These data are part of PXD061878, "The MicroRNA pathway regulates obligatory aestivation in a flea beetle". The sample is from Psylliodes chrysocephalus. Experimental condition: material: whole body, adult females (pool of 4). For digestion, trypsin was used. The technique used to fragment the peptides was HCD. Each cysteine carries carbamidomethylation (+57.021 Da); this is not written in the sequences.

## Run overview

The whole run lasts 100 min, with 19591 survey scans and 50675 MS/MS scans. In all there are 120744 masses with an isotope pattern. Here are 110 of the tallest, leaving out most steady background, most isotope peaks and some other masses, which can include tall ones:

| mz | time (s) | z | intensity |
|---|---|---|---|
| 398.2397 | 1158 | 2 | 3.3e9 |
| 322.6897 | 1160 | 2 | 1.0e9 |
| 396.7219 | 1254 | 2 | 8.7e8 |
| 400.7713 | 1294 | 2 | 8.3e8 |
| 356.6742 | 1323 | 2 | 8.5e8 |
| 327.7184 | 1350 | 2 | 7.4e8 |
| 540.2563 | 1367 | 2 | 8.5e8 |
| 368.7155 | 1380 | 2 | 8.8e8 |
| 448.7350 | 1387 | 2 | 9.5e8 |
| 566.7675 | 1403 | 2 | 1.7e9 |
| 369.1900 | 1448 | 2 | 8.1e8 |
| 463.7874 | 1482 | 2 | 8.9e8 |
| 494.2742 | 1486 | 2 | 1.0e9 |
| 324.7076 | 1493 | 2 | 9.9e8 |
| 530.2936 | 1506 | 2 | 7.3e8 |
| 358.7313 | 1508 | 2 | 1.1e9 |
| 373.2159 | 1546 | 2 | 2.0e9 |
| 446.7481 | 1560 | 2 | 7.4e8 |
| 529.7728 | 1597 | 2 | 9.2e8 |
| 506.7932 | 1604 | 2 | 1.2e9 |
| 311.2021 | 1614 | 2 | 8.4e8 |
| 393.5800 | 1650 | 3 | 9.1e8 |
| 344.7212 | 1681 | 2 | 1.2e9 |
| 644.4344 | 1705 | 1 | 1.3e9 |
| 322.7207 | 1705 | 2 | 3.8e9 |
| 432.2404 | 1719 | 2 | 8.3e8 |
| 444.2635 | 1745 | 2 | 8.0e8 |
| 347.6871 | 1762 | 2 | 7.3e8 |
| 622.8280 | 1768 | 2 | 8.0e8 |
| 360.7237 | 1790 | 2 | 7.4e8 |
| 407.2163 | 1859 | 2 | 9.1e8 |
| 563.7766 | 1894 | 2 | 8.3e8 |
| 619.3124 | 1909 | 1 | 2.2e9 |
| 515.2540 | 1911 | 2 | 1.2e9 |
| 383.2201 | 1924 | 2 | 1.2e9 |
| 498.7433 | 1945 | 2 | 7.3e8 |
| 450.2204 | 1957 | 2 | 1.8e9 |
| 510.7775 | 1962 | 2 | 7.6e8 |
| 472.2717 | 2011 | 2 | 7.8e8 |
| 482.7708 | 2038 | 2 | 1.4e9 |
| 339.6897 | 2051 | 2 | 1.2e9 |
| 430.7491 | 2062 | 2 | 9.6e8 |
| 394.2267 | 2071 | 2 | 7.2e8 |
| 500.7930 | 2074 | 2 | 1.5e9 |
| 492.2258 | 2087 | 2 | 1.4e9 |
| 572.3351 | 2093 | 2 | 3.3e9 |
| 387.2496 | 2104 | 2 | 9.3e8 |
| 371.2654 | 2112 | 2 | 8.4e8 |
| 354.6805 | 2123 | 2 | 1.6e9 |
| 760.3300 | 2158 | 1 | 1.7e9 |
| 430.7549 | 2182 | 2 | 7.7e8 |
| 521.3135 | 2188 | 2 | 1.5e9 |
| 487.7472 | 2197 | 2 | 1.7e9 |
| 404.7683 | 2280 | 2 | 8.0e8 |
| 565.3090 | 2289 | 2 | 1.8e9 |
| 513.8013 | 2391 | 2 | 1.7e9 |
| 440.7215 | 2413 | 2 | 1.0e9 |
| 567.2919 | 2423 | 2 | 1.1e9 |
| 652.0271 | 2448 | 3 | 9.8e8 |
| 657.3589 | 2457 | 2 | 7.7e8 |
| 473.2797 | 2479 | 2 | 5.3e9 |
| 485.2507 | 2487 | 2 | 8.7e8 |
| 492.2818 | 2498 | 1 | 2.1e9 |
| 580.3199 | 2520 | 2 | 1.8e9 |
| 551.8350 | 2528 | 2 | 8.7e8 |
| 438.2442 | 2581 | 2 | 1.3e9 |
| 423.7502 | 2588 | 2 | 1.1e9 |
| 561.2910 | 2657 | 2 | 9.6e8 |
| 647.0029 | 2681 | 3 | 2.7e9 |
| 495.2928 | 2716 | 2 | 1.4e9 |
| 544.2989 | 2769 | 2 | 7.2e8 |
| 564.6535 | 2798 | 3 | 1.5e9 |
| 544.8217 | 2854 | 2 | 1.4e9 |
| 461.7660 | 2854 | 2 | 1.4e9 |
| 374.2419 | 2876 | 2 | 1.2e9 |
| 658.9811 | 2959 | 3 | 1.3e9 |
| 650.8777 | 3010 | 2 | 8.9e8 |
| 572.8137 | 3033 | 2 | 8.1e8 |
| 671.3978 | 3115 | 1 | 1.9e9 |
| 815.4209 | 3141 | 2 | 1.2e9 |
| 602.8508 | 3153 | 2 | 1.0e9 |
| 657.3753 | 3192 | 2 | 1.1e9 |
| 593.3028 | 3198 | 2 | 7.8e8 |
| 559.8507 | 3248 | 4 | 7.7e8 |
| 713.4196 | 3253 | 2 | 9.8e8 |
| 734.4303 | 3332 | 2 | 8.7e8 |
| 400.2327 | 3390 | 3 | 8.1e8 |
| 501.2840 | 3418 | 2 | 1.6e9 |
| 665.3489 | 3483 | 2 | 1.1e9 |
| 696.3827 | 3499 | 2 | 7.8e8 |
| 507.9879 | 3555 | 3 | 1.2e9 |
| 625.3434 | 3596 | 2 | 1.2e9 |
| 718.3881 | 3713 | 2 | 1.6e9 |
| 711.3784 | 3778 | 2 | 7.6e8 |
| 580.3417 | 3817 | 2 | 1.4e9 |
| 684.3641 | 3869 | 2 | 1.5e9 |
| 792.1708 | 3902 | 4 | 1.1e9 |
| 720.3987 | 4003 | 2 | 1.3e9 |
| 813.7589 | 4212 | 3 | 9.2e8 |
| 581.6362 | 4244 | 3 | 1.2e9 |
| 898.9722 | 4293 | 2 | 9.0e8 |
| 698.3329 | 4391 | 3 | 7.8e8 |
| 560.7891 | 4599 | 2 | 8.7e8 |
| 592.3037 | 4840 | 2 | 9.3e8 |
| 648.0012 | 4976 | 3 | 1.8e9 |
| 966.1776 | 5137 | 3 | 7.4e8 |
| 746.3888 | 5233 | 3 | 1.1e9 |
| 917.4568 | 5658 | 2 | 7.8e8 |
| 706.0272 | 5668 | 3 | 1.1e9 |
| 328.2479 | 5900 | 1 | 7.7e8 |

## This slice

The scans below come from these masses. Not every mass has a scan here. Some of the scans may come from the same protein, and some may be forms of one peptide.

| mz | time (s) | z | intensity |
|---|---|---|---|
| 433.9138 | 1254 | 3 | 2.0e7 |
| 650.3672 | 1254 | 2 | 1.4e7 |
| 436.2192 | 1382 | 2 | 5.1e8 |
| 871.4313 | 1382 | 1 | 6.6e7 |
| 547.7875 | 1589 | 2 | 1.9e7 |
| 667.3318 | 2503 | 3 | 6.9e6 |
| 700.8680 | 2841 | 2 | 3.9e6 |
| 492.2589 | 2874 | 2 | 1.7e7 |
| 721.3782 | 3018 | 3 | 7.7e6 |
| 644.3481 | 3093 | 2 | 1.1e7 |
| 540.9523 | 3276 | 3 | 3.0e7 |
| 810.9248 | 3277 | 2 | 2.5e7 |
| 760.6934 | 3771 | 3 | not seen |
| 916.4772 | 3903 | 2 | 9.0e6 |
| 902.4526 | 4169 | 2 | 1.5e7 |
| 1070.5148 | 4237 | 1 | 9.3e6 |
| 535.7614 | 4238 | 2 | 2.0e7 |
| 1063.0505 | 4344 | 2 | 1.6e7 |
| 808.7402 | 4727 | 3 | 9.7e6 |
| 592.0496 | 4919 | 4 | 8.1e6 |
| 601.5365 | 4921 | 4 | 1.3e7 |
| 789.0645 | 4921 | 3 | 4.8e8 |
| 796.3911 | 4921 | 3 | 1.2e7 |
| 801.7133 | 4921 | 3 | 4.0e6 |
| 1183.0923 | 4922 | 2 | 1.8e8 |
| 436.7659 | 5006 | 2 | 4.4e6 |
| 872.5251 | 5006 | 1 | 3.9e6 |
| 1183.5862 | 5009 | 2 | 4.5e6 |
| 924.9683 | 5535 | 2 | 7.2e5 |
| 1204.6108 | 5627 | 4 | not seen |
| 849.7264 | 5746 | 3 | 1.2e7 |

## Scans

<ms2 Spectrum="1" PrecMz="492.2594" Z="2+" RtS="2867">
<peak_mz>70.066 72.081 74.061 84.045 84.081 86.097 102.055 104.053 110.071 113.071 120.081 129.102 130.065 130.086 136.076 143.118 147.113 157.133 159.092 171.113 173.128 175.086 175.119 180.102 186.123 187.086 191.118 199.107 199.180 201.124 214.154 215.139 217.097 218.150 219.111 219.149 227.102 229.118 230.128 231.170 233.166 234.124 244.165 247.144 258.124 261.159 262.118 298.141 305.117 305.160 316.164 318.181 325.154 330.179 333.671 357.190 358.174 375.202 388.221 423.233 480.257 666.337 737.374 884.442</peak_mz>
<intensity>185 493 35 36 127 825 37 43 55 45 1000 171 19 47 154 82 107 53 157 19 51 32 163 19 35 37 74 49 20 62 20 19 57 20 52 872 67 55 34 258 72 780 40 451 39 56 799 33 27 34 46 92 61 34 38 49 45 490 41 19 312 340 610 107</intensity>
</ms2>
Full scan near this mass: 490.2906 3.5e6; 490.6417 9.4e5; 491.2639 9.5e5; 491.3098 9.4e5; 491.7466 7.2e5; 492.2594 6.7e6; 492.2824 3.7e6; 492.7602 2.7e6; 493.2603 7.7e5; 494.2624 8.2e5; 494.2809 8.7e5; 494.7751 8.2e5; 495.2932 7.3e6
Plausible peptides:
1. VFAWGTFR: 99%
From: RCC1-like domain-containing protein (PSYICH_LOCUS2684, A0A9P0CKC7)
Peak assignments: 72.081 -> imm V; 74.061 -> imm T; 120.081 -> imm F; 159.092 -> imm W; 175.119 -> y1; 191.118 -> internal-FA-CO; 219.111 -> internal-FA; 219.149 -> a2; 230.128 -> internal-AW-CO; 247.144 -> b2; 258.124 -> internal-AW; 305.160 -> y2-NH3; 318.181 -> b3; 333.671 -> y5^2+; 423.233 -> y3; 480.257 -> y4; 666.337 -> y5; 737.374 -> y6; 884.442 -> y7

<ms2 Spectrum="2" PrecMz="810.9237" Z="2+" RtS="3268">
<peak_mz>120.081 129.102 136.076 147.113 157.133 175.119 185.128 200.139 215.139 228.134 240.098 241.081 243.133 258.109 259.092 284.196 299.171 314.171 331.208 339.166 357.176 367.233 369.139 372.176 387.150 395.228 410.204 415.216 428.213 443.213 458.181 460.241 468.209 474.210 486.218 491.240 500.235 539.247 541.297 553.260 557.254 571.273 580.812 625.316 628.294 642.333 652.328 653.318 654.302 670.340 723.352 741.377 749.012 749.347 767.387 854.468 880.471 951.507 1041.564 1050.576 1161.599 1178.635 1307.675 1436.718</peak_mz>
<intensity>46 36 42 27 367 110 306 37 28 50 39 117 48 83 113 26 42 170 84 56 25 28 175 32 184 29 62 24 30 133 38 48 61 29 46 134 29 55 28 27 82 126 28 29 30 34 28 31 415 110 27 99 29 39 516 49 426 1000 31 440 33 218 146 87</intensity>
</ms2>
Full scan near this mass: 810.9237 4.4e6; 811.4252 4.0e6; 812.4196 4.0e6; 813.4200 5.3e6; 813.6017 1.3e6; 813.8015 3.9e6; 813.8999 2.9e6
Plausible peptides:
1. AIEEQVAIIYCGVR: 99%
From: ATP synthase subunit alpha (PSYICH_LOCUS15136, A0A9P0DC57)
Peak assignments: 136.076 -> imm Y; 157.133 -> a2; 175.119 -> y1; 185.128 -> b2; 200.139 -> internal-QV-CO; 215.139 -> internal-IE-CO; 228.134 -> internal-QV; 240.098 -> internal-EQ-H2O; 241.081 -> internal-EE-H2O; 243.133 -> internal-IE; 258.109 -> internal-EQ; 259.092 -> internal-EE; 284.196 -> internal-VAI; 299.171 -> internal-QVA; 314.171 -> b3; 331.208 -> y3; 339.166 -> internal-EQV-H2O; 357.176 -> internal-EQV; 369.139 -> internal-EEQ-H2O; 372.176 -> internal-IEE; 387.150 -> internal-EEQ; 415.216 -> a4; 428.213 -> internal-EQVA; 443.213 -> b4; 474.210 -> y4-NH3; 486.218 -> internal-EEQV; 491.240 -> y4; 500.235 -> internal-IEEQ; 553.260 -> b5-H2O; 571.273 -> b5; 652.328 -> b6-H2O; 653.318 -> b6-NH3; 654.302 -> y5; 670.340 -> b6; 741.377 -> b7; 767.387 -> y6; 854.468 -> b8; 880.471 -> y7; 951.507 -> y8; 1050.576 -> y9; 1161.599 -> y10-NH3; 1178.635 -> y10; 1307.675 -> y11; 1436.718 -> y12

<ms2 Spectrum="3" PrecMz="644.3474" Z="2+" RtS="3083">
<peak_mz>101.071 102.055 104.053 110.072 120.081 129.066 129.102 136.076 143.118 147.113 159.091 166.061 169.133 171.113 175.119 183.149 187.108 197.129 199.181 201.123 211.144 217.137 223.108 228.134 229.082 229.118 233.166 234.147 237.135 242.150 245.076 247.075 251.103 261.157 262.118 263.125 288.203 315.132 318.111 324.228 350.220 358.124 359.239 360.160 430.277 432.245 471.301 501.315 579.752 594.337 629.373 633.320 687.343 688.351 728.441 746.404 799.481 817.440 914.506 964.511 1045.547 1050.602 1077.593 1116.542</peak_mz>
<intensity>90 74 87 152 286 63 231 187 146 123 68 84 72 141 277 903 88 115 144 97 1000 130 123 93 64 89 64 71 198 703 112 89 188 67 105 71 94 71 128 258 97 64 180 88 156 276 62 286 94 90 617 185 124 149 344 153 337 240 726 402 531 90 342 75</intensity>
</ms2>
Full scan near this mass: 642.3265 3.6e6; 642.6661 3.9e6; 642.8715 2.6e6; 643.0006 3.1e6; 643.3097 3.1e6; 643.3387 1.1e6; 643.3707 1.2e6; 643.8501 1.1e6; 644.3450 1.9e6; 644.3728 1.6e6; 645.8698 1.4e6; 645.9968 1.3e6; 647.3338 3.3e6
Plausible peptides:
1. GAIMDAVQAAALR selected as M+1: 99%
From: Pyrroline-5-carboxylate reductase (PSYICH_LOCUS9884, A0A9P0GHM4)
Peak assignments: 101.071 -> a2; 104.053 -> imm M; 129.066 -> b2; 175.119 -> y1; 242.150 -> b3; 288.203 -> y2; 318.111 -> internal-MDA; 359.239 -> y3; 360.160 -> internal-IMD; 430.277 -> y4; 501.315 -> y5; 629.373 -> y6; 728.441 -> y7; 799.481 -> y8; 914.506 -> y9; 1045.547 -> y10

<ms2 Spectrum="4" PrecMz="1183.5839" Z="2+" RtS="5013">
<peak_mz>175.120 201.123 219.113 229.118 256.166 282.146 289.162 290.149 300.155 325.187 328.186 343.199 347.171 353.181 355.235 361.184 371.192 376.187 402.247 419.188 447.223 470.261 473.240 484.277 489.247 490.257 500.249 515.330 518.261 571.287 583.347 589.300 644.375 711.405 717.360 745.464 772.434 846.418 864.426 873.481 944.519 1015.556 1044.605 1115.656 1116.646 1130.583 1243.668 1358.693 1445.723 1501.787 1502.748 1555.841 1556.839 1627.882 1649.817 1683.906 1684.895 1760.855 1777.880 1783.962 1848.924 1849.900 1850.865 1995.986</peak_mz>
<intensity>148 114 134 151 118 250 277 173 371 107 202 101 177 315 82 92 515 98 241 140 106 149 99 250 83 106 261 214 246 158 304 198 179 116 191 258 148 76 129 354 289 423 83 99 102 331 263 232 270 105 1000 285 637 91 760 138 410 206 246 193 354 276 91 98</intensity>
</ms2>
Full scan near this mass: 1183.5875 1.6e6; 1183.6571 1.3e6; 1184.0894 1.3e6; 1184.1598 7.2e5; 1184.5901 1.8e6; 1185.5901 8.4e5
Plausible peptides:
1. EVAAFAQFGSDLDAATQQ(+0.98)LLNR: 95%
From: ATP synthase subunit alpha (PSYICH_LOCUS15136, A0A9P0DC57)
Peak assignments: 175.120 -> y1; 201.123 -> a2; 219.113 -> internal-AF; 229.118 -> b2; 282.146 -> b3-H2O; 289.162 -> y2; 290.149 -> internal-AAF; 300.155 -> b3; 343.199 -> a4; 347.171 -> internal-FAQ; 353.181 -> b4-H2O; 371.192 -> b4; 402.247 -> y3; 470.261 -> internal-Q(+0.98)LLN; 484.277 -> internal-QQ(+0.98)LL; 500.249 -> b5-H2O; 515.330 -> y4; 518.261 -> b5; 571.287 -> b6-H2O; 589.300 -> b6; 644.375 -> y5; 717.360 -> b7; 772.434 -> y6; 846.418 -> b8-H2O; 864.426 -> b8; 873.481 -> y7; 944.519 -> y8; 1015.556 -> y9; 1130.583 -> y10; 1243.668 -> y11; 1358.693 -> y12; 1445.723 -> y13; 1502.748 -> y14; 1649.817 -> y15; 1760.855 -> y16-NH3; 1777.880 -> y16; 1848.924 -> y17; 1995.986 -> y18

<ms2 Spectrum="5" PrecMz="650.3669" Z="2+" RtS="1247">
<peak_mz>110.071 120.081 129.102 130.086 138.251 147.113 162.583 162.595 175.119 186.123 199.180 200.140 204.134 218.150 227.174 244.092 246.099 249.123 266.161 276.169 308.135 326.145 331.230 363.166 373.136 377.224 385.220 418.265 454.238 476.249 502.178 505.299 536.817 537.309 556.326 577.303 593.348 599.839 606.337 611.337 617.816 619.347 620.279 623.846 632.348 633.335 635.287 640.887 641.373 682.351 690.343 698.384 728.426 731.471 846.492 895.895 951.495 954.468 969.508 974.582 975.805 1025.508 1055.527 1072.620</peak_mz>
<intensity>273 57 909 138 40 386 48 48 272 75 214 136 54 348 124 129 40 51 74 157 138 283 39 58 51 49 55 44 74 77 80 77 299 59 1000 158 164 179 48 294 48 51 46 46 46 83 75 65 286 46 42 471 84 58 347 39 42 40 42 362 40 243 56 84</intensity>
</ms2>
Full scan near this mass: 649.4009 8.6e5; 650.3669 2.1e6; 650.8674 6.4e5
Plausible peptides:
1. TSHKDILSSIAK: 99%
From: ATP synthase subunit alpha (PSYICH_LOCUS15136, A0A9P0DC57)
Peak assignments: 110.071 -> imm H; 129.102 -> y1-H2O; 130.086 -> y1-NH3; 147.113 -> y1; 199.180 -> internal-IL-CO; 200.140 -> y2-H2O; 218.150 -> y2; 227.174 -> internal-IL; 266.161 -> internal-HK; 308.135 -> b3-H2O; 326.145 -> b3; 331.230 -> y3; 418.265 -> y4; 454.238 -> b4; 476.249 -> b9-H2O^2+; 505.299 -> y5; 556.326 -> y10^2+; 599.839 -> y11^2+; 682.351 -> b6; 731.471 -> y7; 846.492 -> y8; 951.495 -> b9-H2O; 969.508 -> b9; 974.582 -> y9

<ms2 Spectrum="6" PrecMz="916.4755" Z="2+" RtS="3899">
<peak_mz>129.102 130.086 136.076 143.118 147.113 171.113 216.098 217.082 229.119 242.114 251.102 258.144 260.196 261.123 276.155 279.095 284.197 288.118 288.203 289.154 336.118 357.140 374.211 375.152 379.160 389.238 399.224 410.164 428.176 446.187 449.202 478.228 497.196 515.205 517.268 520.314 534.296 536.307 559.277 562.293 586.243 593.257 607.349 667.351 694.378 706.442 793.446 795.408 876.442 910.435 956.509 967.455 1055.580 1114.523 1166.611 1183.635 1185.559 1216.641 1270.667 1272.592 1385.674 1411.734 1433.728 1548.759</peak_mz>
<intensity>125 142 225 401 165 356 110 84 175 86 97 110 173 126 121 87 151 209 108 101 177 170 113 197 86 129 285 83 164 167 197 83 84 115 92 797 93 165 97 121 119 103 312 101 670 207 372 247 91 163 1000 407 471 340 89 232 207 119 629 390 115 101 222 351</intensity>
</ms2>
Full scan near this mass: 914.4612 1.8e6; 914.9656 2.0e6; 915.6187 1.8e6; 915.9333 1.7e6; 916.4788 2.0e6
Plausible peptides:
1. GLIDYSQVYVSSPYIK: 99%
From: Pyrroline-5-carboxylate reductase (PSYICH_LOCUS9884, A0A9P0GHM4)
Peak assignments: 129.102 -> y1-H2O; 130.086 -> y1-NH3; 136.076 -> imm Y; 143.118 -> a2; 147.113 -> y1; 171.113 -> b2; 216.098 -> internal-SQ; 229.119 -> internal-ID; 251.102 -> internal-YS; 260.196 -> y2; 261.123 -> internal-PY; 284.197 -> b3; 374.211 -> internal-PYI; 379.160 -> internal-YSQ; 399.224 -> b4; 478.228 -> internal-YSQV; 520.314 -> y4; 534.296 -> a5; 562.293 -> b5; 607.349 -> y5; 694.378 -> y6; 793.446 -> y7; 876.442 -> b8; 956.509 -> y8; 1055.580 -> y9; 1166.611 -> y10-NH3; 1183.635 -> y10; 1270.667 -> y11; 1433.728 -> y12; 1548.759 -> y13

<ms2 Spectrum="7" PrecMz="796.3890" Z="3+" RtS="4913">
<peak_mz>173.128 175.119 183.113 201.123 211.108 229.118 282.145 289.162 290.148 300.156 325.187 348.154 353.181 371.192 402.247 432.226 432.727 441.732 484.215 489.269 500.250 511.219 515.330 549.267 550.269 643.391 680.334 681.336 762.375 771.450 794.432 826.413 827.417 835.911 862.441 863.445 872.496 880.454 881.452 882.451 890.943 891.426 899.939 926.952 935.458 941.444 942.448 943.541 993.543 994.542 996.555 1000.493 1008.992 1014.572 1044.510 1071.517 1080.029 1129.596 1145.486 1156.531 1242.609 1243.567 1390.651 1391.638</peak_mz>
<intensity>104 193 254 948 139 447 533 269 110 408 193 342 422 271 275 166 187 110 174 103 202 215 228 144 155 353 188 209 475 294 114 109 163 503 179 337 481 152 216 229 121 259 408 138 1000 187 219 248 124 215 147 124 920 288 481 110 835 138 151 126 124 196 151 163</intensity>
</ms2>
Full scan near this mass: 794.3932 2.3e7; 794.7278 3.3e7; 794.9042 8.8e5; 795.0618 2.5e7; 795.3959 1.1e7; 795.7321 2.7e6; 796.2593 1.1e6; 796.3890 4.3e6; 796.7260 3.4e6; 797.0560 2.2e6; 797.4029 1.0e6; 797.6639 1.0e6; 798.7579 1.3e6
Against scan 4, the neutral mass is about 20.99 Da heavier. Recurring here: that scan's b2, b3, b4, y1, y2, y3 and y4.
Plausible peptides:
1. EVAAFAQFGSDLDAATQQLLNR + a sodium ion in place of a proton (+21.982 Da) (site open): 90%
From: ATP synthase subunit alpha (PSYICH_LOCUS15136, A0A9P0DC57)
Peak assignments: 175.119 -> y1; 201.123 -> a2; 211.108 -> b2-H2O; 229.118 -> b2; 282.145 -> b3-H2O; 289.162 -> y2; 290.148 -> internal-AAF; 300.156 -> b3; 353.181 -> b4-H2O; 371.192 -> b4; 402.247 -> y3; 500.250 -> b5-H2O; 515.330 -> y4; 643.391 -> y5; 762.375 -> y14^2+; 771.450 -> y6; 835.911 -> y15^2+; 872.496 -> y7; 891.426 -> y16-NH3^2+; 899.939 -> y16^2+; 926.952 -> y17-NH3^2+; 935.458 -> y17^2+; 943.541 -> y8; 996.555 -> y9-H2O; 1008.992 -> y18^2+; 1014.572 -> y9; 1044.510 -> y19^2+; 1071.517 -> y20-NH3^2+; 1080.029 -> y20^2+; 1129.596 -> y10; 1145.486 -> b11

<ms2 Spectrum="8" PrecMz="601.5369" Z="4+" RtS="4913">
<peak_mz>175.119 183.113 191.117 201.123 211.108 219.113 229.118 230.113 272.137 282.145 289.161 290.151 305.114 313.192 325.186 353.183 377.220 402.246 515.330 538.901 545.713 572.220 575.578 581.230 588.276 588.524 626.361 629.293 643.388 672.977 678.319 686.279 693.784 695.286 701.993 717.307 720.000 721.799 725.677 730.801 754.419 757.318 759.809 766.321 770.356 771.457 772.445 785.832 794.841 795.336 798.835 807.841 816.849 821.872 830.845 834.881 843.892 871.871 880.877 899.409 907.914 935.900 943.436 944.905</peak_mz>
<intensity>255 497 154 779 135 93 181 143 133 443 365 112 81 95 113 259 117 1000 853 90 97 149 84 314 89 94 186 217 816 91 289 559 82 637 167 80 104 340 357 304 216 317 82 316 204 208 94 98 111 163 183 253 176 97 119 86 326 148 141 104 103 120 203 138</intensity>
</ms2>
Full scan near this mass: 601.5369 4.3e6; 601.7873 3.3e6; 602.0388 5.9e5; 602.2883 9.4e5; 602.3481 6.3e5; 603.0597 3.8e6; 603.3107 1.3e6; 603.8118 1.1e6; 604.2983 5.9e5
Compared with scan 7, this peptide measures about 15.97 Da heavier. Recurring here: that scan's b2, y1, y2, y3, y4 and y5. Shifted by that mass, divided by the ion's charge: scan 7's y14^2+ to 770.356, y15^2+ to 843.892, y16^2+ to 907.914, y17^2+ to 943.436.
Plausible peptides:
1. EVAAFAQFGSDLDAATQQLLNR plus a calcium ion in place of two protons (+37.947 Da), site not determined: 90%
From: ATP synthase subunit alpha (PSYICH_LOCUS15136, A0A9P0DC57)
Peak assignments: 175.119 -> y1; 191.117 -> internal-AF-CO; 201.123 -> a2; 211.108 -> b2-H2O; 219.113 -> internal-AF; 229.118 -> b2; 230.113 -> internal-TQ; 272.137 -> y2-NH3; 282.145 -> b3-H2O; 289.161 -> y2; 290.151 -> internal-AAF; 353.183 -> b4-H2O; 402.246 -> y3; 515.330 -> y4; 626.361 -> y5-NH3; 643.388 -> y5; 754.419 -> y6-NH3; 770.356 -> y14^2+; 834.881 -> y15-H2O^2+; 843.892 -> y15^2+; 899.409 -> y16-NH3^2+; 907.914 -> y16^2+; 943.436 -> y17^2+

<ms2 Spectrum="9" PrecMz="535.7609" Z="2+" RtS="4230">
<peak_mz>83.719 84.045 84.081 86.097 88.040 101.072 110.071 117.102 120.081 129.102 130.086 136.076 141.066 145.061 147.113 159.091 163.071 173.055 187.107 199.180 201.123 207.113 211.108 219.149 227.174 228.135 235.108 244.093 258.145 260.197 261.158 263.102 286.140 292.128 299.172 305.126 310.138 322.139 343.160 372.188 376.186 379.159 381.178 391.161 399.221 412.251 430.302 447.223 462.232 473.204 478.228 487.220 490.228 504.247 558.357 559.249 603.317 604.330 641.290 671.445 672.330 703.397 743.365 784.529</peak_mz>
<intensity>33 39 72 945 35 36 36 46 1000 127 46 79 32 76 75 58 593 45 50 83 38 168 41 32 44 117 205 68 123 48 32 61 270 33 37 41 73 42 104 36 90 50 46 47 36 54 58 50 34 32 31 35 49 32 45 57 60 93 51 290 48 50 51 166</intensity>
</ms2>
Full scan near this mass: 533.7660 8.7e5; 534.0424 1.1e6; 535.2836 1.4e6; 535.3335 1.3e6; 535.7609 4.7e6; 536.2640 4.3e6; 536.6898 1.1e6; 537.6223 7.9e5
Plausible peptides:
1. VQDFLASFSG: 99%
From: ATP synthase subunit alpha (PSYICH_LOCUS15136, A0A9P0DC57)
Peak assignments: 84.045 -> imm Q-NH3; 86.097 -> imm L/I; 88.040 -> imm D; 101.072 -> imm Q; 120.081 -> imm F; 145.061 -> y2-H2O; 163.071 -> y2; 207.113 -> internal-SF-CO; 211.108 -> b2-NH3; 228.135 -> b2; 235.108 -> internal-SF; 244.093 -> internal-QD; 261.158 -> internal-FL; 263.102 -> internal-DF; 292.128 -> y3-H2O; 310.138 -> y3; 322.139 -> internal-SFS; 343.160 -> b3; 376.186 -> internal-DFL; 379.159 -> y4-H2O; 391.161 -> internal-QDF; 447.223 -> internal-DFLA; 462.232 -> a4; 473.204 -> b4-NH3; 490.228 -> b4; 504.247 -> internal-QDFL; 603.317 -> b5; 743.365 -> b7-H2O

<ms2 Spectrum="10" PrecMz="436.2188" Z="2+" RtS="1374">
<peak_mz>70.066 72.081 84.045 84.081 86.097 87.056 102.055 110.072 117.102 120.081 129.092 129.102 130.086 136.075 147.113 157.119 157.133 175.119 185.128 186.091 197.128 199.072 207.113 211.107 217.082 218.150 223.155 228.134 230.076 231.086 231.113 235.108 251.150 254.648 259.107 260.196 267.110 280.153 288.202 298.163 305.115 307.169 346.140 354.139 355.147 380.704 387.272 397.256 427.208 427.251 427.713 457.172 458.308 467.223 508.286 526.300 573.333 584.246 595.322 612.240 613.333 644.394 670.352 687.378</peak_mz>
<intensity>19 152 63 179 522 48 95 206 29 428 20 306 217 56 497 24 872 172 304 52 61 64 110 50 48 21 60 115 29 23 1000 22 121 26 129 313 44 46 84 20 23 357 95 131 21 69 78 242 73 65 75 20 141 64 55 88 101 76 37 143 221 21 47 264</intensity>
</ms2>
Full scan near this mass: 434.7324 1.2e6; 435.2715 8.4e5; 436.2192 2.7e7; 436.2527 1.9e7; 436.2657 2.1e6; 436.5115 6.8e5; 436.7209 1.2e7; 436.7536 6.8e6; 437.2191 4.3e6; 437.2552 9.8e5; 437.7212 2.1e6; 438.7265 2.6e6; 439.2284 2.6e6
Plausible peptides:
1. (-17.03)-QFSEHIK: 99%
From: ATP synthase subunit alpha (PSYICH_LOCUS15136, A0A9P0DC57)
Peak assignments: 84.045 -> a1; 84.081 -> imm K-NH3; 86.097 -> imm L/I; 102.055 -> imm E; 110.072 -> imm H; 120.081 -> imm F; 129.102 -> y1-H2O; 130.086 -> y1-NH3; 147.113 -> y1; 199.072 -> internal-SE-H2O; 207.113 -> internal-FS-CO; 217.082 -> internal-SE; 223.155 -> internal-HI-CO; 231.113 -> a2; 235.108 -> internal-FS; 251.150 -> internal-HI; 254.648 -> y4-H2O^2+; 259.107 -> b2; 260.196 -> y2; 267.110 -> internal-EH; 298.163 -> y5-H2O^2+; 307.169 -> y5^2+; 346.140 -> b3; 354.139 -> internal-SEH; 380.704 -> y6^2+; 397.256 -> y3; 427.208 -> precursor-H2O^2+; 427.713 -> precursor-H2O^2+ 13C; 457.172 -> b4-H2O; 467.223 -> internal-SEHI; 508.286 -> y4-H2O; 526.300 -> y4; 584.246 -> a5; 595.322 -> y5-H2O; 612.240 -> b5; 613.333 -> y5
Probably mixed in: ALNDAVIR, 2+, precursor 436.25. Ions: 175.119 -> y1; 185.128 -> b2; 288.202 -> y2; 387.272 -> y3; 458.308 -> y4; 573.333 -> y5; 687.378 -> y6

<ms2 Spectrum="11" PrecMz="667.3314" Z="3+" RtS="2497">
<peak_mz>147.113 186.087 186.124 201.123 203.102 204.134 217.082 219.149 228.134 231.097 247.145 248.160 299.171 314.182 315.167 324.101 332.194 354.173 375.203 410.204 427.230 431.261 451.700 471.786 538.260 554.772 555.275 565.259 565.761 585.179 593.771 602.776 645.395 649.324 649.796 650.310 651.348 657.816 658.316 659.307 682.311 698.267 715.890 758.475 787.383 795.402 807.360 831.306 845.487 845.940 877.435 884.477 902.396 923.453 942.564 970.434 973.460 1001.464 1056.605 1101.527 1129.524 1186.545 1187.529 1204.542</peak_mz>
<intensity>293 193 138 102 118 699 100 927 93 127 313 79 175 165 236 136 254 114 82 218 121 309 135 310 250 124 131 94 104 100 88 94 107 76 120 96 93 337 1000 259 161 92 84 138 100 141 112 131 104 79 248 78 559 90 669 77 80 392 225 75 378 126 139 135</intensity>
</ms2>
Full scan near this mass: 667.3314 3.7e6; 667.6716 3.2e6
Plausible peptides: none found

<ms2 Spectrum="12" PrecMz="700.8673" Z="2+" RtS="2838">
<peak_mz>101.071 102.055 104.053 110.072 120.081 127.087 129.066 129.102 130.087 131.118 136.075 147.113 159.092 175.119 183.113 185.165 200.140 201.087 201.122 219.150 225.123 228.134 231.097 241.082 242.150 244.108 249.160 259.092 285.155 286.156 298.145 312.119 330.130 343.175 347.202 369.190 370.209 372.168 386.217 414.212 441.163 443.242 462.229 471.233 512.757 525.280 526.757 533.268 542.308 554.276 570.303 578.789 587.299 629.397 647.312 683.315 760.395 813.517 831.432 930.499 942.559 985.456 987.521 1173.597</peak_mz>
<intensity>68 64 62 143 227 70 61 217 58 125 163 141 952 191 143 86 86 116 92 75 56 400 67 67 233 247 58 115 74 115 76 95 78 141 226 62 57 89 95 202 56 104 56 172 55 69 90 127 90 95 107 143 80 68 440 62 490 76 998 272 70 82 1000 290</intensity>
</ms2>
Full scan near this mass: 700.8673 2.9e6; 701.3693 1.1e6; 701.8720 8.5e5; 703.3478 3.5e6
Plausible peptides:
1. GAVWGVALNADATR: 99%
From: Serine-threonine kinase receptor-associated protein (PSYICH_LOCUS11803, A0A9P0D9I2)
Peak assignments: 101.071 -> a2; 129.066 -> b2; 159.092 -> imm W; 175.119 -> y1; 200.140 -> a3; 228.134 -> b3; 244.108 -> internal-WG; 286.156 -> internal-VW; 343.175 -> internal-VWG; 347.202 -> y3; 370.209 -> internal-ALNA; 386.217 -> a4; 414.212 -> b4; 443.242 -> a5; 462.229 -> y4; 471.233 -> b5; 533.268 -> y5; 542.308 -> a6; 570.303 -> b6; 578.789 -> y11-NH3^2+; 587.299 -> y11^2+; 647.312 -> y6; 760.395 -> y7; 831.432 -> y8; 930.499 -> y9; 987.521 -> y10; 1173.597 -> y11

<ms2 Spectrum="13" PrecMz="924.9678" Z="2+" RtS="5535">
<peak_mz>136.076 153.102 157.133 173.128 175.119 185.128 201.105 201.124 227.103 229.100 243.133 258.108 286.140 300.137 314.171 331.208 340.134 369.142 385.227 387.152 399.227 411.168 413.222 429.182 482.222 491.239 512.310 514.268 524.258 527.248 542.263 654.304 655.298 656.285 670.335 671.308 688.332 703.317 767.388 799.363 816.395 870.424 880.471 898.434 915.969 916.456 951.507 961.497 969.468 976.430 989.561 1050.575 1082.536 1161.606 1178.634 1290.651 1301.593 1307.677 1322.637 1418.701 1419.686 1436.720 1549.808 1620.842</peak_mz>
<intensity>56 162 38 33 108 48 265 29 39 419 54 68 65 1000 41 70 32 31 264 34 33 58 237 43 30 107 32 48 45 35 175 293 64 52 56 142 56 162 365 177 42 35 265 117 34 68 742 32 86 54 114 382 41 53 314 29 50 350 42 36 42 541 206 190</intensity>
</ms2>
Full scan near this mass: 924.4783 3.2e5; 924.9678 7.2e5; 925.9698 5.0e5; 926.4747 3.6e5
Compared with scan 2, this peptide measures about 228.09 Da heavier. Shared peaks include scan 2's y5, y6, y7, y8, y9, y10, y11 and y12. Moved by the same mass: that scan's b2 to 413.222 (b4 here), b3 to 542.263 (b5 here), b4 to 671.308 (b6 here), b5 to 799.363 (b7 here), b6 to 898.434 (b8 here).
Plausible peptides:
1. PMAIEEQVAIIYCGVR: 99%
From: ATP synthase subunit alpha (PSYICH_LOCUS15136, A0A9P0DC57)
Peak assignments: 136.076 -> imm Y; 157.133 -> internal-AI-CO; 175.119 -> y1; 185.128 -> internal-AI; 201.105 -> a2; 229.100 -> b2; 243.133 -> internal-IE; 258.108 -> internal-EQ; 300.137 -> b3; 314.171 -> internal-AIE; 331.208 -> y3; 369.142 -> internal-EEQ-H2O; 385.227 -> a4; 387.152 -> internal-EEQ; 413.222 -> b4; 491.239 -> y4; 514.268 -> a5; 524.258 -> b5-H2O; 542.263 -> b5; 654.304 -> y5; 671.308 -> b6; 767.388 -> y6; 799.363 -> b7; 880.471 -> y7; 898.434 -> b8; 915.969 -> precursor-H2O^2+; 916.456 -> precursor-NH3^2+; 951.507 -> y8; 969.468 -> b9; 1050.575 -> y9; 1161.606 -> y10-NH3; 1178.634 -> y10; 1290.651 -> y11-NH3; 1307.677 -> y11; 1418.701 -> y12-H2O; 1419.686 -> y12-NH3; 1436.720 -> y12; 1549.808 -> y13; 1620.842 -> y14

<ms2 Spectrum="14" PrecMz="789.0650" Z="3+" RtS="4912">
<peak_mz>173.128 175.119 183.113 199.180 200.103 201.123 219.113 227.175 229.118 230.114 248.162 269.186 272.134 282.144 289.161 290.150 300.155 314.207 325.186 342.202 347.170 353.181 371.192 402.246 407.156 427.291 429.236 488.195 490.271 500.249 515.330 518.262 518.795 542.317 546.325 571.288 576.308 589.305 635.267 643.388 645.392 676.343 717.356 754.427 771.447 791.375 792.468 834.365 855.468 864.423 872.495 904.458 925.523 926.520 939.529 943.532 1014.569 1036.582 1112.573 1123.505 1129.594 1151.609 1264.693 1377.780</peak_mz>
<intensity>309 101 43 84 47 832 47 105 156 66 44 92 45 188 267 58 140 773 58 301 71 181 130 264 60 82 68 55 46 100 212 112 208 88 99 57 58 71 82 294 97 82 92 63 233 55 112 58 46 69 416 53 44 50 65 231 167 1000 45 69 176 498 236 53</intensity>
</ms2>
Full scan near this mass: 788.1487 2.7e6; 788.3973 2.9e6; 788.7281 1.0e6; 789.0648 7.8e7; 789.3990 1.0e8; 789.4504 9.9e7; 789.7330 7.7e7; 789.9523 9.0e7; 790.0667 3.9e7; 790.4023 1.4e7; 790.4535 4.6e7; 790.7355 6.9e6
Against scan 4, this peptide measures about 0.98 Da lighter. The peaks in common include that scan's b4, b5, b7, b8, y1, y2, y3 and y4. Moved by the same mass: scan 4's y5 to 643.388, y6 to 771.447, y7 to 872.495, y8 to 943.532, y9 to 1014.569.
Plausible peptides:
1. EVAAFAQFGSDLDAATQQLLNR: 99%
From: ATP synthase subunit alpha (PSYICH_LOCUS15136, A0A9P0DC57)
Peak assignments: 175.119 -> y1; 199.180 -> internal-LL-CO; 200.103 -> internal-AQ; 201.123 -> a2; 219.113 -> internal-AF; 227.175 -> internal-LL; 229.118 -> b2; 230.114 -> internal-TQ; 272.134 -> y2-NH3; 282.144 -> b3-H2O; 289.161 -> y2; 290.150 -> internal-AAF; 300.155 -> b3; 347.170 -> internal-FAQ; 353.181 -> b4-H2O; 371.192 -> b4; 402.246 -> y3; 407.156 -> internal-FGSD; 500.249 -> b5-H2O; 515.330 -> y4; 518.262 -> b5; 571.288 -> b6-H2O; 643.388 -> y5; 717.356 -> b7; 754.427 -> y6-NH3; 771.447 -> y6; 855.468 -> y7-NH3; 864.423 -> b8; 872.495 -> y7; 925.523 -> y8-H2O; 926.520 -> y8-H2O 13C; 943.532 -> y8; 1014.569 -> y9; 1112.573 -> y10-NH3; 1123.505 -> b11; 1129.594 -> y10
Probably mixed in: SLLLDPFFVNAITK, 2+, precursor 789.45. Ions: 248.162 -> y2; 314.207 -> b3; 427.291 -> b4; 542.317 -> b5; 546.325 -> y5; 645.392 -> y6; 939.529 -> y8; 1036.582 -> y9; 1151.609 -> y10; 1264.693 -> y11; 1377.780 -> y12

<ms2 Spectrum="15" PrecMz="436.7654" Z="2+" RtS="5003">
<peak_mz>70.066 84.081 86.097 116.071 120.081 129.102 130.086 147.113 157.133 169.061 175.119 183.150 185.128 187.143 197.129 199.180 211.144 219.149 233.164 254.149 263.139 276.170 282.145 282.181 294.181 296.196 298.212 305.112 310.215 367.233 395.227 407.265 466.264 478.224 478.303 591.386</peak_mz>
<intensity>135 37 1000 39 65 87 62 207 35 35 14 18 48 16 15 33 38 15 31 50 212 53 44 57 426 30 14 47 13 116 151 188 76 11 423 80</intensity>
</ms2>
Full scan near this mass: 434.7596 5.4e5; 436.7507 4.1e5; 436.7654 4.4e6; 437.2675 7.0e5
Plausible peptides:
1. (-17.03)-QGLLAIFK: 99%
From: Armadillo segment polarity protein (PSYICH_LOCUS15230, A0A9P0D6V0)
Peak assignments: 84.081 -> imm K-NH3; 86.097 -> imm L/I; 120.081 -> imm F; 129.102 -> y1-H2O; 130.086 -> y1-NH3; 147.113 -> y1; 157.133 -> internal-LA-CO; 169.061 -> b2; 185.128 -> internal-LA; 254.149 -> a3; 276.170 -> y2-H2O; 282.145 -> b3; 294.181 -> y2; 296.196 -> y5^2+; 298.212 -> internal-LLA; 367.233 -> a4; 395.227 -> b4; 407.265 -> y3; 466.264 -> b5; 478.303 -> y4; 591.386 -> y5

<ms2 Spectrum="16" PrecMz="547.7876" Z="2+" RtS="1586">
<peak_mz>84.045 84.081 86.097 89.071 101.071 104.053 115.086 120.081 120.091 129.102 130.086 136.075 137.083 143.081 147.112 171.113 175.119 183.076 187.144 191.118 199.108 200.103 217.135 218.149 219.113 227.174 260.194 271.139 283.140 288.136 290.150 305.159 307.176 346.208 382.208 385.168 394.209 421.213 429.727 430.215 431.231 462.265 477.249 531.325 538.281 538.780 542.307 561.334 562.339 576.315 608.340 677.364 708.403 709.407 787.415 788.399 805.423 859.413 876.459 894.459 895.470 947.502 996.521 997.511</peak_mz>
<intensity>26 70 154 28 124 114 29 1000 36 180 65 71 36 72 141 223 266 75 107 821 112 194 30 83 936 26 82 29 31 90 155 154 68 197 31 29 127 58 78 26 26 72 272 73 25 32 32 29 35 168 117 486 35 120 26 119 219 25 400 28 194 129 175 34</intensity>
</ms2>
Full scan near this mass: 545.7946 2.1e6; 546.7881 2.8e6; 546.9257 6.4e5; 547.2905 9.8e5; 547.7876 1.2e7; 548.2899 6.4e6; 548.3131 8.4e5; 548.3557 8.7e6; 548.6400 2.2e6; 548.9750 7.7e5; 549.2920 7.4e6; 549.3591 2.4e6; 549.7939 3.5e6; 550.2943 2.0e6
Plausible peptides:
1. FAAQTVMGAAK: 99%
From: Pyrroline-5-carboxylate reductase (PSYICH_LOCUS9884, A0A9P0GHM4)
Peak assignments: 84.045 -> imm Q-NH3; 84.081 -> imm K-NH3; 101.071 -> imm Q; 104.053 -> imm M; 115.086 -> internal-AA-CO; 120.081 -> imm F; 129.102 -> y1-H2O; 130.086 -> y1-NH3; 143.081 -> internal-AA; 147.112 -> y1; 191.118 -> a2; 200.103 -> internal-AQ; 218.149 -> y2; 219.113 -> b2; 271.139 -> internal-AAQ; 288.136 -> internal-VMG; 290.150 -> b3; 346.208 -> y4; 394.209 -> y8-H2O^2+; 429.727 -> y9-H2O^2+; 430.215 -> y9-NH3^2+; 477.249 -> y5; 538.780 -> precursor-H2O^2+; 576.315 -> y6; 677.364 -> y7; 787.415 -> y8-H2O; 788.399 -> y8-NH3; 805.423 -> y8; 859.413 -> b9-H2O; 876.459 -> y9; 947.502 -> y10

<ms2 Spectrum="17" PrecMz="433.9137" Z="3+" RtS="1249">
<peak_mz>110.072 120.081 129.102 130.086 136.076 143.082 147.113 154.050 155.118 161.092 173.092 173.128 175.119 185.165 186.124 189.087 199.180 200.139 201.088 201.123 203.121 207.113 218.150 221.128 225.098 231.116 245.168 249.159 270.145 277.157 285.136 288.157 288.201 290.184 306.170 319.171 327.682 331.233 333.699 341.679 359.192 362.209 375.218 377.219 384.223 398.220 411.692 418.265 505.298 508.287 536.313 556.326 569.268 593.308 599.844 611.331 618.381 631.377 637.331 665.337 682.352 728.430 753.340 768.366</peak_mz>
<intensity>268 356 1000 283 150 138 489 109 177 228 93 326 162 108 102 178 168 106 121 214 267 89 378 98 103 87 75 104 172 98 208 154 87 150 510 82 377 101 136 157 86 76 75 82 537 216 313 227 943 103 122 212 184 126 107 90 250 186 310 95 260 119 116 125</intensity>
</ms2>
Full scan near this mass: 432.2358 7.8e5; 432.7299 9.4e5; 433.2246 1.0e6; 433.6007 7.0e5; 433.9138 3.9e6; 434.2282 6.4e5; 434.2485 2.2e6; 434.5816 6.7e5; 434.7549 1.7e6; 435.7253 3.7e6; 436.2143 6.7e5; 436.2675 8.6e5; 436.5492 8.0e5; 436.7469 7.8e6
Same neutral mass as scan 5, in a different charge state and at about the same time. Recurring here: that scan's b6, y1, y2, y3, y4, y5, y10^2+ and y11^2+.
Plausible peptides:
1. TSHKDILSSIAK: 99%
From: ATP synthase subunit alpha (PSYICH_LOCUS15136, A0A9P0DC57)
Peak assignments: 110.072 -> imm H; 129.102 -> y1-H2O; 130.086 -> y1-NH3; 147.113 -> y1; 161.092 -> a2; 189.087 -> b2; 200.139 -> y2-H2O; 201.123 -> y2-NH3; 218.150 -> y2; 270.145 -> internal-LSS-H2O; 285.136 -> b5^2+; 288.157 -> internal-LSS; 331.233 -> y3; 341.679 -> b6^2+; 359.192 -> internal-SSIA; 398.220 -> b7^2+; 418.265 -> y4; 505.298 -> y5; 556.326 -> y10^2+; 569.268 -> b5; 599.844 -> y11^2+; 618.381 -> y6; 682.352 -> b6

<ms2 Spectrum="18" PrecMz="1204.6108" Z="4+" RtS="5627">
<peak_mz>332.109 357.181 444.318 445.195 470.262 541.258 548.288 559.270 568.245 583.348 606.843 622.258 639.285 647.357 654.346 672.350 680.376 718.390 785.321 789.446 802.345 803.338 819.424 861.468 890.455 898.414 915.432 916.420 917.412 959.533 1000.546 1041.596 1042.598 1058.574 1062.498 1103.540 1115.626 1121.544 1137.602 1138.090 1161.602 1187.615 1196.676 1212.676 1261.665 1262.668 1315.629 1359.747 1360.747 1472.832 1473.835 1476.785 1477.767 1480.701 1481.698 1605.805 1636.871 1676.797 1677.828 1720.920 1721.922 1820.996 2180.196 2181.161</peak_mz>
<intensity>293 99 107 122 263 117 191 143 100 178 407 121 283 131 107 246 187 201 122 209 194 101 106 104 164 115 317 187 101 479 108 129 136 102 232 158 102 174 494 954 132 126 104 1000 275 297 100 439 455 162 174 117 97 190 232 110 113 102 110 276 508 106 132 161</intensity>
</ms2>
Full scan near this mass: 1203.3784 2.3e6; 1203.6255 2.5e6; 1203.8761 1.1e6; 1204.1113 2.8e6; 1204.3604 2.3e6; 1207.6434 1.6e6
Plausible peptides: not identified

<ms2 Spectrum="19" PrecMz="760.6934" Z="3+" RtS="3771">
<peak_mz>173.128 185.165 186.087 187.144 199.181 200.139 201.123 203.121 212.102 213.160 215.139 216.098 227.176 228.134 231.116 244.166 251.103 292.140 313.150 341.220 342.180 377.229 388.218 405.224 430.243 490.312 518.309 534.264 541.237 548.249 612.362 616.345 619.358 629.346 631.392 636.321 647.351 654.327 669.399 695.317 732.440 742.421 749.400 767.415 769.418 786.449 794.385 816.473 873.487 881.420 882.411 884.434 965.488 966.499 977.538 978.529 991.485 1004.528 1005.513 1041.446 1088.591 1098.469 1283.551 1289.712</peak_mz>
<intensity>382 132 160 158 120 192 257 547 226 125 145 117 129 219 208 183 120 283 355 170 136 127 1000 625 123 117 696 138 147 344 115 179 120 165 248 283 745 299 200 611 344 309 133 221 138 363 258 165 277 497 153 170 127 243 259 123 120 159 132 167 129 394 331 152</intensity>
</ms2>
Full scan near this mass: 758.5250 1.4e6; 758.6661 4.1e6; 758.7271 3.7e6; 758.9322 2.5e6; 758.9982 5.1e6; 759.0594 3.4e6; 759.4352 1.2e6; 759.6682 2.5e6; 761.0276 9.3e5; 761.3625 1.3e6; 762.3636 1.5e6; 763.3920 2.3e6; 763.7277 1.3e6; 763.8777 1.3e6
Plausible peptides:
1. VMPNTPMLIGQGCSVFCPGSK: 99%
From: Pyrroline-5-carboxylate reductase (PSYICH_LOCUS9884, A0A9P0GHM4)
Peak assignments: 203.121 -> a2; 231.116 -> b2; 313.150 -> internal-PNT; 388.218 -> y4; 548.249 -> y5; 654.327 -> internal-PNTPML; 695.317 -> y6; 794.385 -> y7; 881.420 -> y8; 884.434 -> b8; 1041.446 -> y9; 1098.469 -> y10; 1283.551 -> y12

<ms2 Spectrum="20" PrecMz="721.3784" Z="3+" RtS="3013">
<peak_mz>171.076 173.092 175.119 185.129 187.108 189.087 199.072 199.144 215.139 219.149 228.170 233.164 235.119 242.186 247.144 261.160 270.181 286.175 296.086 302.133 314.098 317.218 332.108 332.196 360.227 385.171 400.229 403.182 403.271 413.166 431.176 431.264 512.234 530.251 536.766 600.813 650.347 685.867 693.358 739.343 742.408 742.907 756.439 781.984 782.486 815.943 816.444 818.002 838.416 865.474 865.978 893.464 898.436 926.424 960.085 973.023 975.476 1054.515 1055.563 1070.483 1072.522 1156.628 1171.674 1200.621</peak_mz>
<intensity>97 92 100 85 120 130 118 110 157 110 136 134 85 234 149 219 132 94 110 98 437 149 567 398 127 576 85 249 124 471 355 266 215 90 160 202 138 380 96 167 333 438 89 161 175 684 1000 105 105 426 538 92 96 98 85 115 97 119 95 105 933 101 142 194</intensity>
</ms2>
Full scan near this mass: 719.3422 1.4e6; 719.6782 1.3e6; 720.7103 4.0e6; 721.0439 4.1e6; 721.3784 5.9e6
Plausible peptides:
1. ESDVVFLAVKPHVFCDAVK selected as M+2: 99%
From: Pyrroline-5-carboxylate reductase (PSYICH_LOCUS9884, A0A9P0GHM4)
Peak assignments: 185.129 -> internal-LA; 189.087 -> a2; 199.072 -> b2-H2O; 199.144 -> internal-VV; 219.149 -> internal-VF-CO; 228.170 -> y2-H2O; 233.164 -> internal-FL-CO; 235.119 -> internal-PH; 247.144 -> internal-VF; 261.160 -> internal-FL; 302.133 -> internal-SDV; 314.098 -> b3-H2O; 317.218 -> y3; 332.108 -> b3; 332.196 -> internal-FLA; 360.227 -> internal-VFL; 403.182 -> a4; 413.166 -> b4-H2O; 431.176 -> b4; 431.264 -> internal-VFLA; 512.234 -> b5-H2O; 530.251 -> b5; 536.766 -> y9^2+; 600.813 -> y10^2+; 650.347 -> y11^2+; 685.867 -> y12^2+; 739.343 -> y6; 742.408 -> y13^2+; 742.907 -> y13^2+ 13C; 815.943 -> y14^2+; 816.444 -> y14^2+ 13C; 838.416 -> y7; 865.474 -> y15^2+; 865.978 -> y15^2+ 13C; 975.476 -> y8; 1054.515 -> y9-H2O; 1072.522 -> y9; 1200.621 -> y10

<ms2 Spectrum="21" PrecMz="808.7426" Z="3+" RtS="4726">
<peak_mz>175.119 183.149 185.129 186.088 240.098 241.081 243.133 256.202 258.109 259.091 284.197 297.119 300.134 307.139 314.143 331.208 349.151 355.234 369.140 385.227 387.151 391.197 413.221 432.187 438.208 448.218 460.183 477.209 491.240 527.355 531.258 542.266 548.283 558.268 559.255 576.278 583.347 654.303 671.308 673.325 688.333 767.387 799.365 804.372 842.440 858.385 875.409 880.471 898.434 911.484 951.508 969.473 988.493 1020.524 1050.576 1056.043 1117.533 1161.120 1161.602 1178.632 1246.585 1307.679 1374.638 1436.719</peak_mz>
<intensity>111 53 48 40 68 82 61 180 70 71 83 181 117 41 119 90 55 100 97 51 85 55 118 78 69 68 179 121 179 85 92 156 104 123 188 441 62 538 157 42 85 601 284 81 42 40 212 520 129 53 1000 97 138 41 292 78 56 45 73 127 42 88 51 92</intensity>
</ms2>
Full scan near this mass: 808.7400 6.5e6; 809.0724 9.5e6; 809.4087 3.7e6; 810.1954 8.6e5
Relative to scan 13, this peptide measures about 575.28 Da heavier. The peaks in common include that scan's y5, y6, y7, y8, y9, y10, y11 and y12. Shifted by that mass: that scan's b2 to 804.372 (b7 here), b3 to 875.409 (b8 here), b4 to 988.493 (b9 here), b5 to 1117.533 (b10 here), b6 to 1246.585 (b11 here).
Plausible peptides:
1. QGQYVPMAIEEQVAIIYCGVR: 99%
From: ATP synthase subunit alpha (PSYICH_LOCUS15136, A0A9P0DC57)
Peak assignments: 175.119 -> y1; 185.129 -> internal-AI; 186.088 -> b2; 240.098 -> internal-EQ-H2O; 241.081 -> internal-EE-H2O; 243.133 -> internal-IE; 258.109 -> internal-EQ; 259.091 -> internal-EE; 284.197 -> internal-VAI; 297.119 -> b3-NH3; 314.143 -> b3; 331.208 -> y3; 349.151 -> internal-GQY; 369.140 -> internal-EEQ-H2O; 387.151 -> internal-EEQ; 391.197 -> internal-QYV; 413.221 -> internal-PMAI; 448.218 -> internal-GQYV; 460.183 -> b4-NH3; 477.209 -> b4; 491.240 -> y4; 542.266 -> internal-PMAIE; 548.283 -> a5; 558.268 -> b5-H2O; 559.255 -> b5-NH3; 576.278 -> b5; 654.303 -> y5; 671.308 -> internal-PMAIEE; 673.325 -> b6; 767.387 -> y6; 804.372 -> b7; 858.385 -> b8-NH3; 875.409 -> b8; 880.471 -> y7; 951.508 -> y8; 988.493 -> b9; 1050.576 -> y9; 1056.043 -> y18^2+; 1117.533 -> b10; 1161.602 -> y10-NH3; 1178.632 -> y10; 1246.585 -> b11; 1307.679 -> y11; 1374.638 -> b12; 1436.719 -> y12

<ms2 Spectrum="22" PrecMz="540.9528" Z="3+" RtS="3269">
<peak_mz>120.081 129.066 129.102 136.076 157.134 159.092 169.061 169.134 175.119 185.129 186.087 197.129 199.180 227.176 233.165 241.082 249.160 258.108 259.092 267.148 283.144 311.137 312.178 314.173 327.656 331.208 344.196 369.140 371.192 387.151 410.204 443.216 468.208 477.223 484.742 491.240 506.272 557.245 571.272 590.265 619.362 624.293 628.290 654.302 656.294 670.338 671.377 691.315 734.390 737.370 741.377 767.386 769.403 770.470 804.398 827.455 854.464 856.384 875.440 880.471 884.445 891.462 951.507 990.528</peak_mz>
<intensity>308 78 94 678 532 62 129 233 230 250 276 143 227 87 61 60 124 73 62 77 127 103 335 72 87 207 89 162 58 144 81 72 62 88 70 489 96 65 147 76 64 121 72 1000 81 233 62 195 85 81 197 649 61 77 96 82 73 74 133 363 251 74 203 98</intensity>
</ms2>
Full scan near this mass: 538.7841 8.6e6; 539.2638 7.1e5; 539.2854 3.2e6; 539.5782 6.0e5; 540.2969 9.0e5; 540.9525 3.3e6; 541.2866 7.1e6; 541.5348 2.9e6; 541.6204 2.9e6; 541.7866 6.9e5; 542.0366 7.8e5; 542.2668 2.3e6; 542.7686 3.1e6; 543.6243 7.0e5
The same neutral mass as scan 2, at another charge and at about the same time. Shared peaks include scan 2's b8, y1, y3, y4, y5, y6, y7 and y8.
Plausible peptides:
1. AIEEQVAIIYCGVR: 99%
From: ATP synthase subunit alpha (PSYICH_LOCUS15136, A0A9P0DC57)
Peak assignments: 136.076 -> imm Y; 157.134 -> a2; 175.119 -> y1; 185.129 -> b2; 199.180 -> internal-II-CO; 227.176 -> internal-II; 241.082 -> internal-EE-H2O; 258.108 -> internal-EQ; 259.092 -> internal-EE; 314.173 -> b3; 327.656 -> y5^2+; 331.208 -> y3; 369.140 -> internal-EEQ-H2O; 387.151 -> internal-EEQ; 443.216 -> b4; 491.240 -> y4; 571.272 -> b5; 654.302 -> y5; 670.338 -> b6; 741.377 -> b7; 767.386 -> y6; 854.464 -> b8; 880.471 -> y7; 951.507 -> y8

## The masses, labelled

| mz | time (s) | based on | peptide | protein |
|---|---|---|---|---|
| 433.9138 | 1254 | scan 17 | TSHKDILSSIAK | ATP synthase subunit alpha (A0A9P0DC57) |
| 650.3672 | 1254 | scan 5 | TSHKDILSSIAK | ATP synthase subunit alpha (A0A9P0DC57) |
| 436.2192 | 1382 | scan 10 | (-17.03)-QFSEHIK | ATP synthase subunit alpha (A0A9P0DC57) |
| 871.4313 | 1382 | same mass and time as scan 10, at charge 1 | (-17.03)-QFSEHIK | ATP synthase subunit alpha (A0A9P0DC57) |
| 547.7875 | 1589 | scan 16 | FAAQTVMGAAK | Pyrroline-5-carboxylate reductase (A0A9P0GHM4) |
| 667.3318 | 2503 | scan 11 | unassigned | - |
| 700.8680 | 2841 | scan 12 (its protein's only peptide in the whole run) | GAVWGVALNADATR | Serine-threonine kinase receptor-associated protein (A0A9P0D9I2) (rests on one peptide) |
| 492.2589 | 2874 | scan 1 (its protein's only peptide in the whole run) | VFAWGTFR | RCC1-like domain-containing protein (A0A9P0CKC7) (rests on one peptide) |
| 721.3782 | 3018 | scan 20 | ESDVVFLAVKPHVFCDAVK selected as M+2 | Pyrroline-5-carboxylate reductase (A0A9P0GHM4) |
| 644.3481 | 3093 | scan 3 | GAIMDAVQAAALR selected as M+1 | Pyrroline-5-carboxylate reductase (A0A9P0GHM4) |
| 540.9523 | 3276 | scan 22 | AIEEQVAIIYCGVR | ATP synthase subunit alpha (A0A9P0DC57) |
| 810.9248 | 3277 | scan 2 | AIEEQVAIIYCGVR | ATP synthase subunit alpha (A0A9P0DC57) |
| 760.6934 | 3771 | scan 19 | VMPNTPMLIGQGCSVFCPGSK | Pyrroline-5-carboxylate reductase (A0A9P0GHM4) |
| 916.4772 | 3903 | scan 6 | GLIDYSQVYVSSPYIK | Pyrroline-5-carboxylate reductase (A0A9P0GHM4) |
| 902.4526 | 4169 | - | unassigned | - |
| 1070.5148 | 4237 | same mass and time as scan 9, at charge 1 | VQDFLASFSG | ATP synthase subunit alpha (A0A9P0DC57) |
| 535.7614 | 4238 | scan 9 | VQDFLASFSG | ATP synthase subunit alpha (A0A9P0DC57) |
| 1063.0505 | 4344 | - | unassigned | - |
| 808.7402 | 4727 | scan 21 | QGQYVPMAIEEQVAIIYCGVR | ATP synthase subunit alpha (A0A9P0DC57) |
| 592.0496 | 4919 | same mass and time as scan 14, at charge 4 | EVAAFAQFGSDLDAATQQLLNR | ATP synthase subunit alpha (A0A9P0DC57) |
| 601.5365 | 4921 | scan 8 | EVAAFAQFGSDLDAATQQLLNR with a calcium ion in place of two protons (+37.947 Da) (unlocalised) | ATP synthase subunit alpha (A0A9P0DC57) |
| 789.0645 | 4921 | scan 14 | EVAAFAQFGSDLDAATQQLLNR | ATP synthase subunit alpha (A0A9P0DC57) |
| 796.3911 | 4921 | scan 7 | EVAAFAQFGSDLDAATQQLLNR and a sodium ion in place of a proton (+21.982 Da), position not fixed by the fragments | ATP synthase subunit alpha (A0A9P0DC57) |
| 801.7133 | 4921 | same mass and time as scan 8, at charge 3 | EVAAFAQFGSDLDAATQQLLNR with a calcium ion in place of two protons (+37.947 Da); the site is not settled | ATP synthase subunit alpha (A0A9P0DC57) |
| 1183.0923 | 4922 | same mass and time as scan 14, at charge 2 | EVAAFAQFGSDLDAATQQLLNR | ATP synthase subunit alpha (A0A9P0DC57) |
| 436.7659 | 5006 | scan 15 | (-17.03)-QGLLAIFK | Armadillo segment polarity protein (A0A9P0D6V0) |
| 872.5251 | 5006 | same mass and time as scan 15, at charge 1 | (-17.03)-QGLLAIFK | Armadillo segment polarity protein (A0A9P0D6V0) |
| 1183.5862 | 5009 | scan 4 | EVAAFAQFGSDLDAATQQ(+0.98)LLNR | ATP synthase subunit alpha (A0A9P0DC57) |
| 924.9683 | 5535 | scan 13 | PMAIEEQVAIIYCGVR | ATP synthase subunit alpha (A0A9P0DC57) |
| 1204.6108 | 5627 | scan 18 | unassigned | - |
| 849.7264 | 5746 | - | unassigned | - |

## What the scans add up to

- Scans 2, 4, 5, 7, 8, 9, 10, 13, 14, 17, 21 and 22: 7 peptides of ATP synthase subunit alpha (PSYICH_LOCUS15136, A0A9P0DC57). These scans cover residues 440-461, 471-491, 508-526 and 542-551 of its 551 residues.
- Scans 3, 6, 16, 19 and 20: 5 peptides of Pyrroline-5-carboxylate reductase (PSYICH_LOCUS9884, A0A9P0GHM4). These scans cover residues 54-69, 91-109, 152-172, 237-247 and 284-296 of its 309 residues.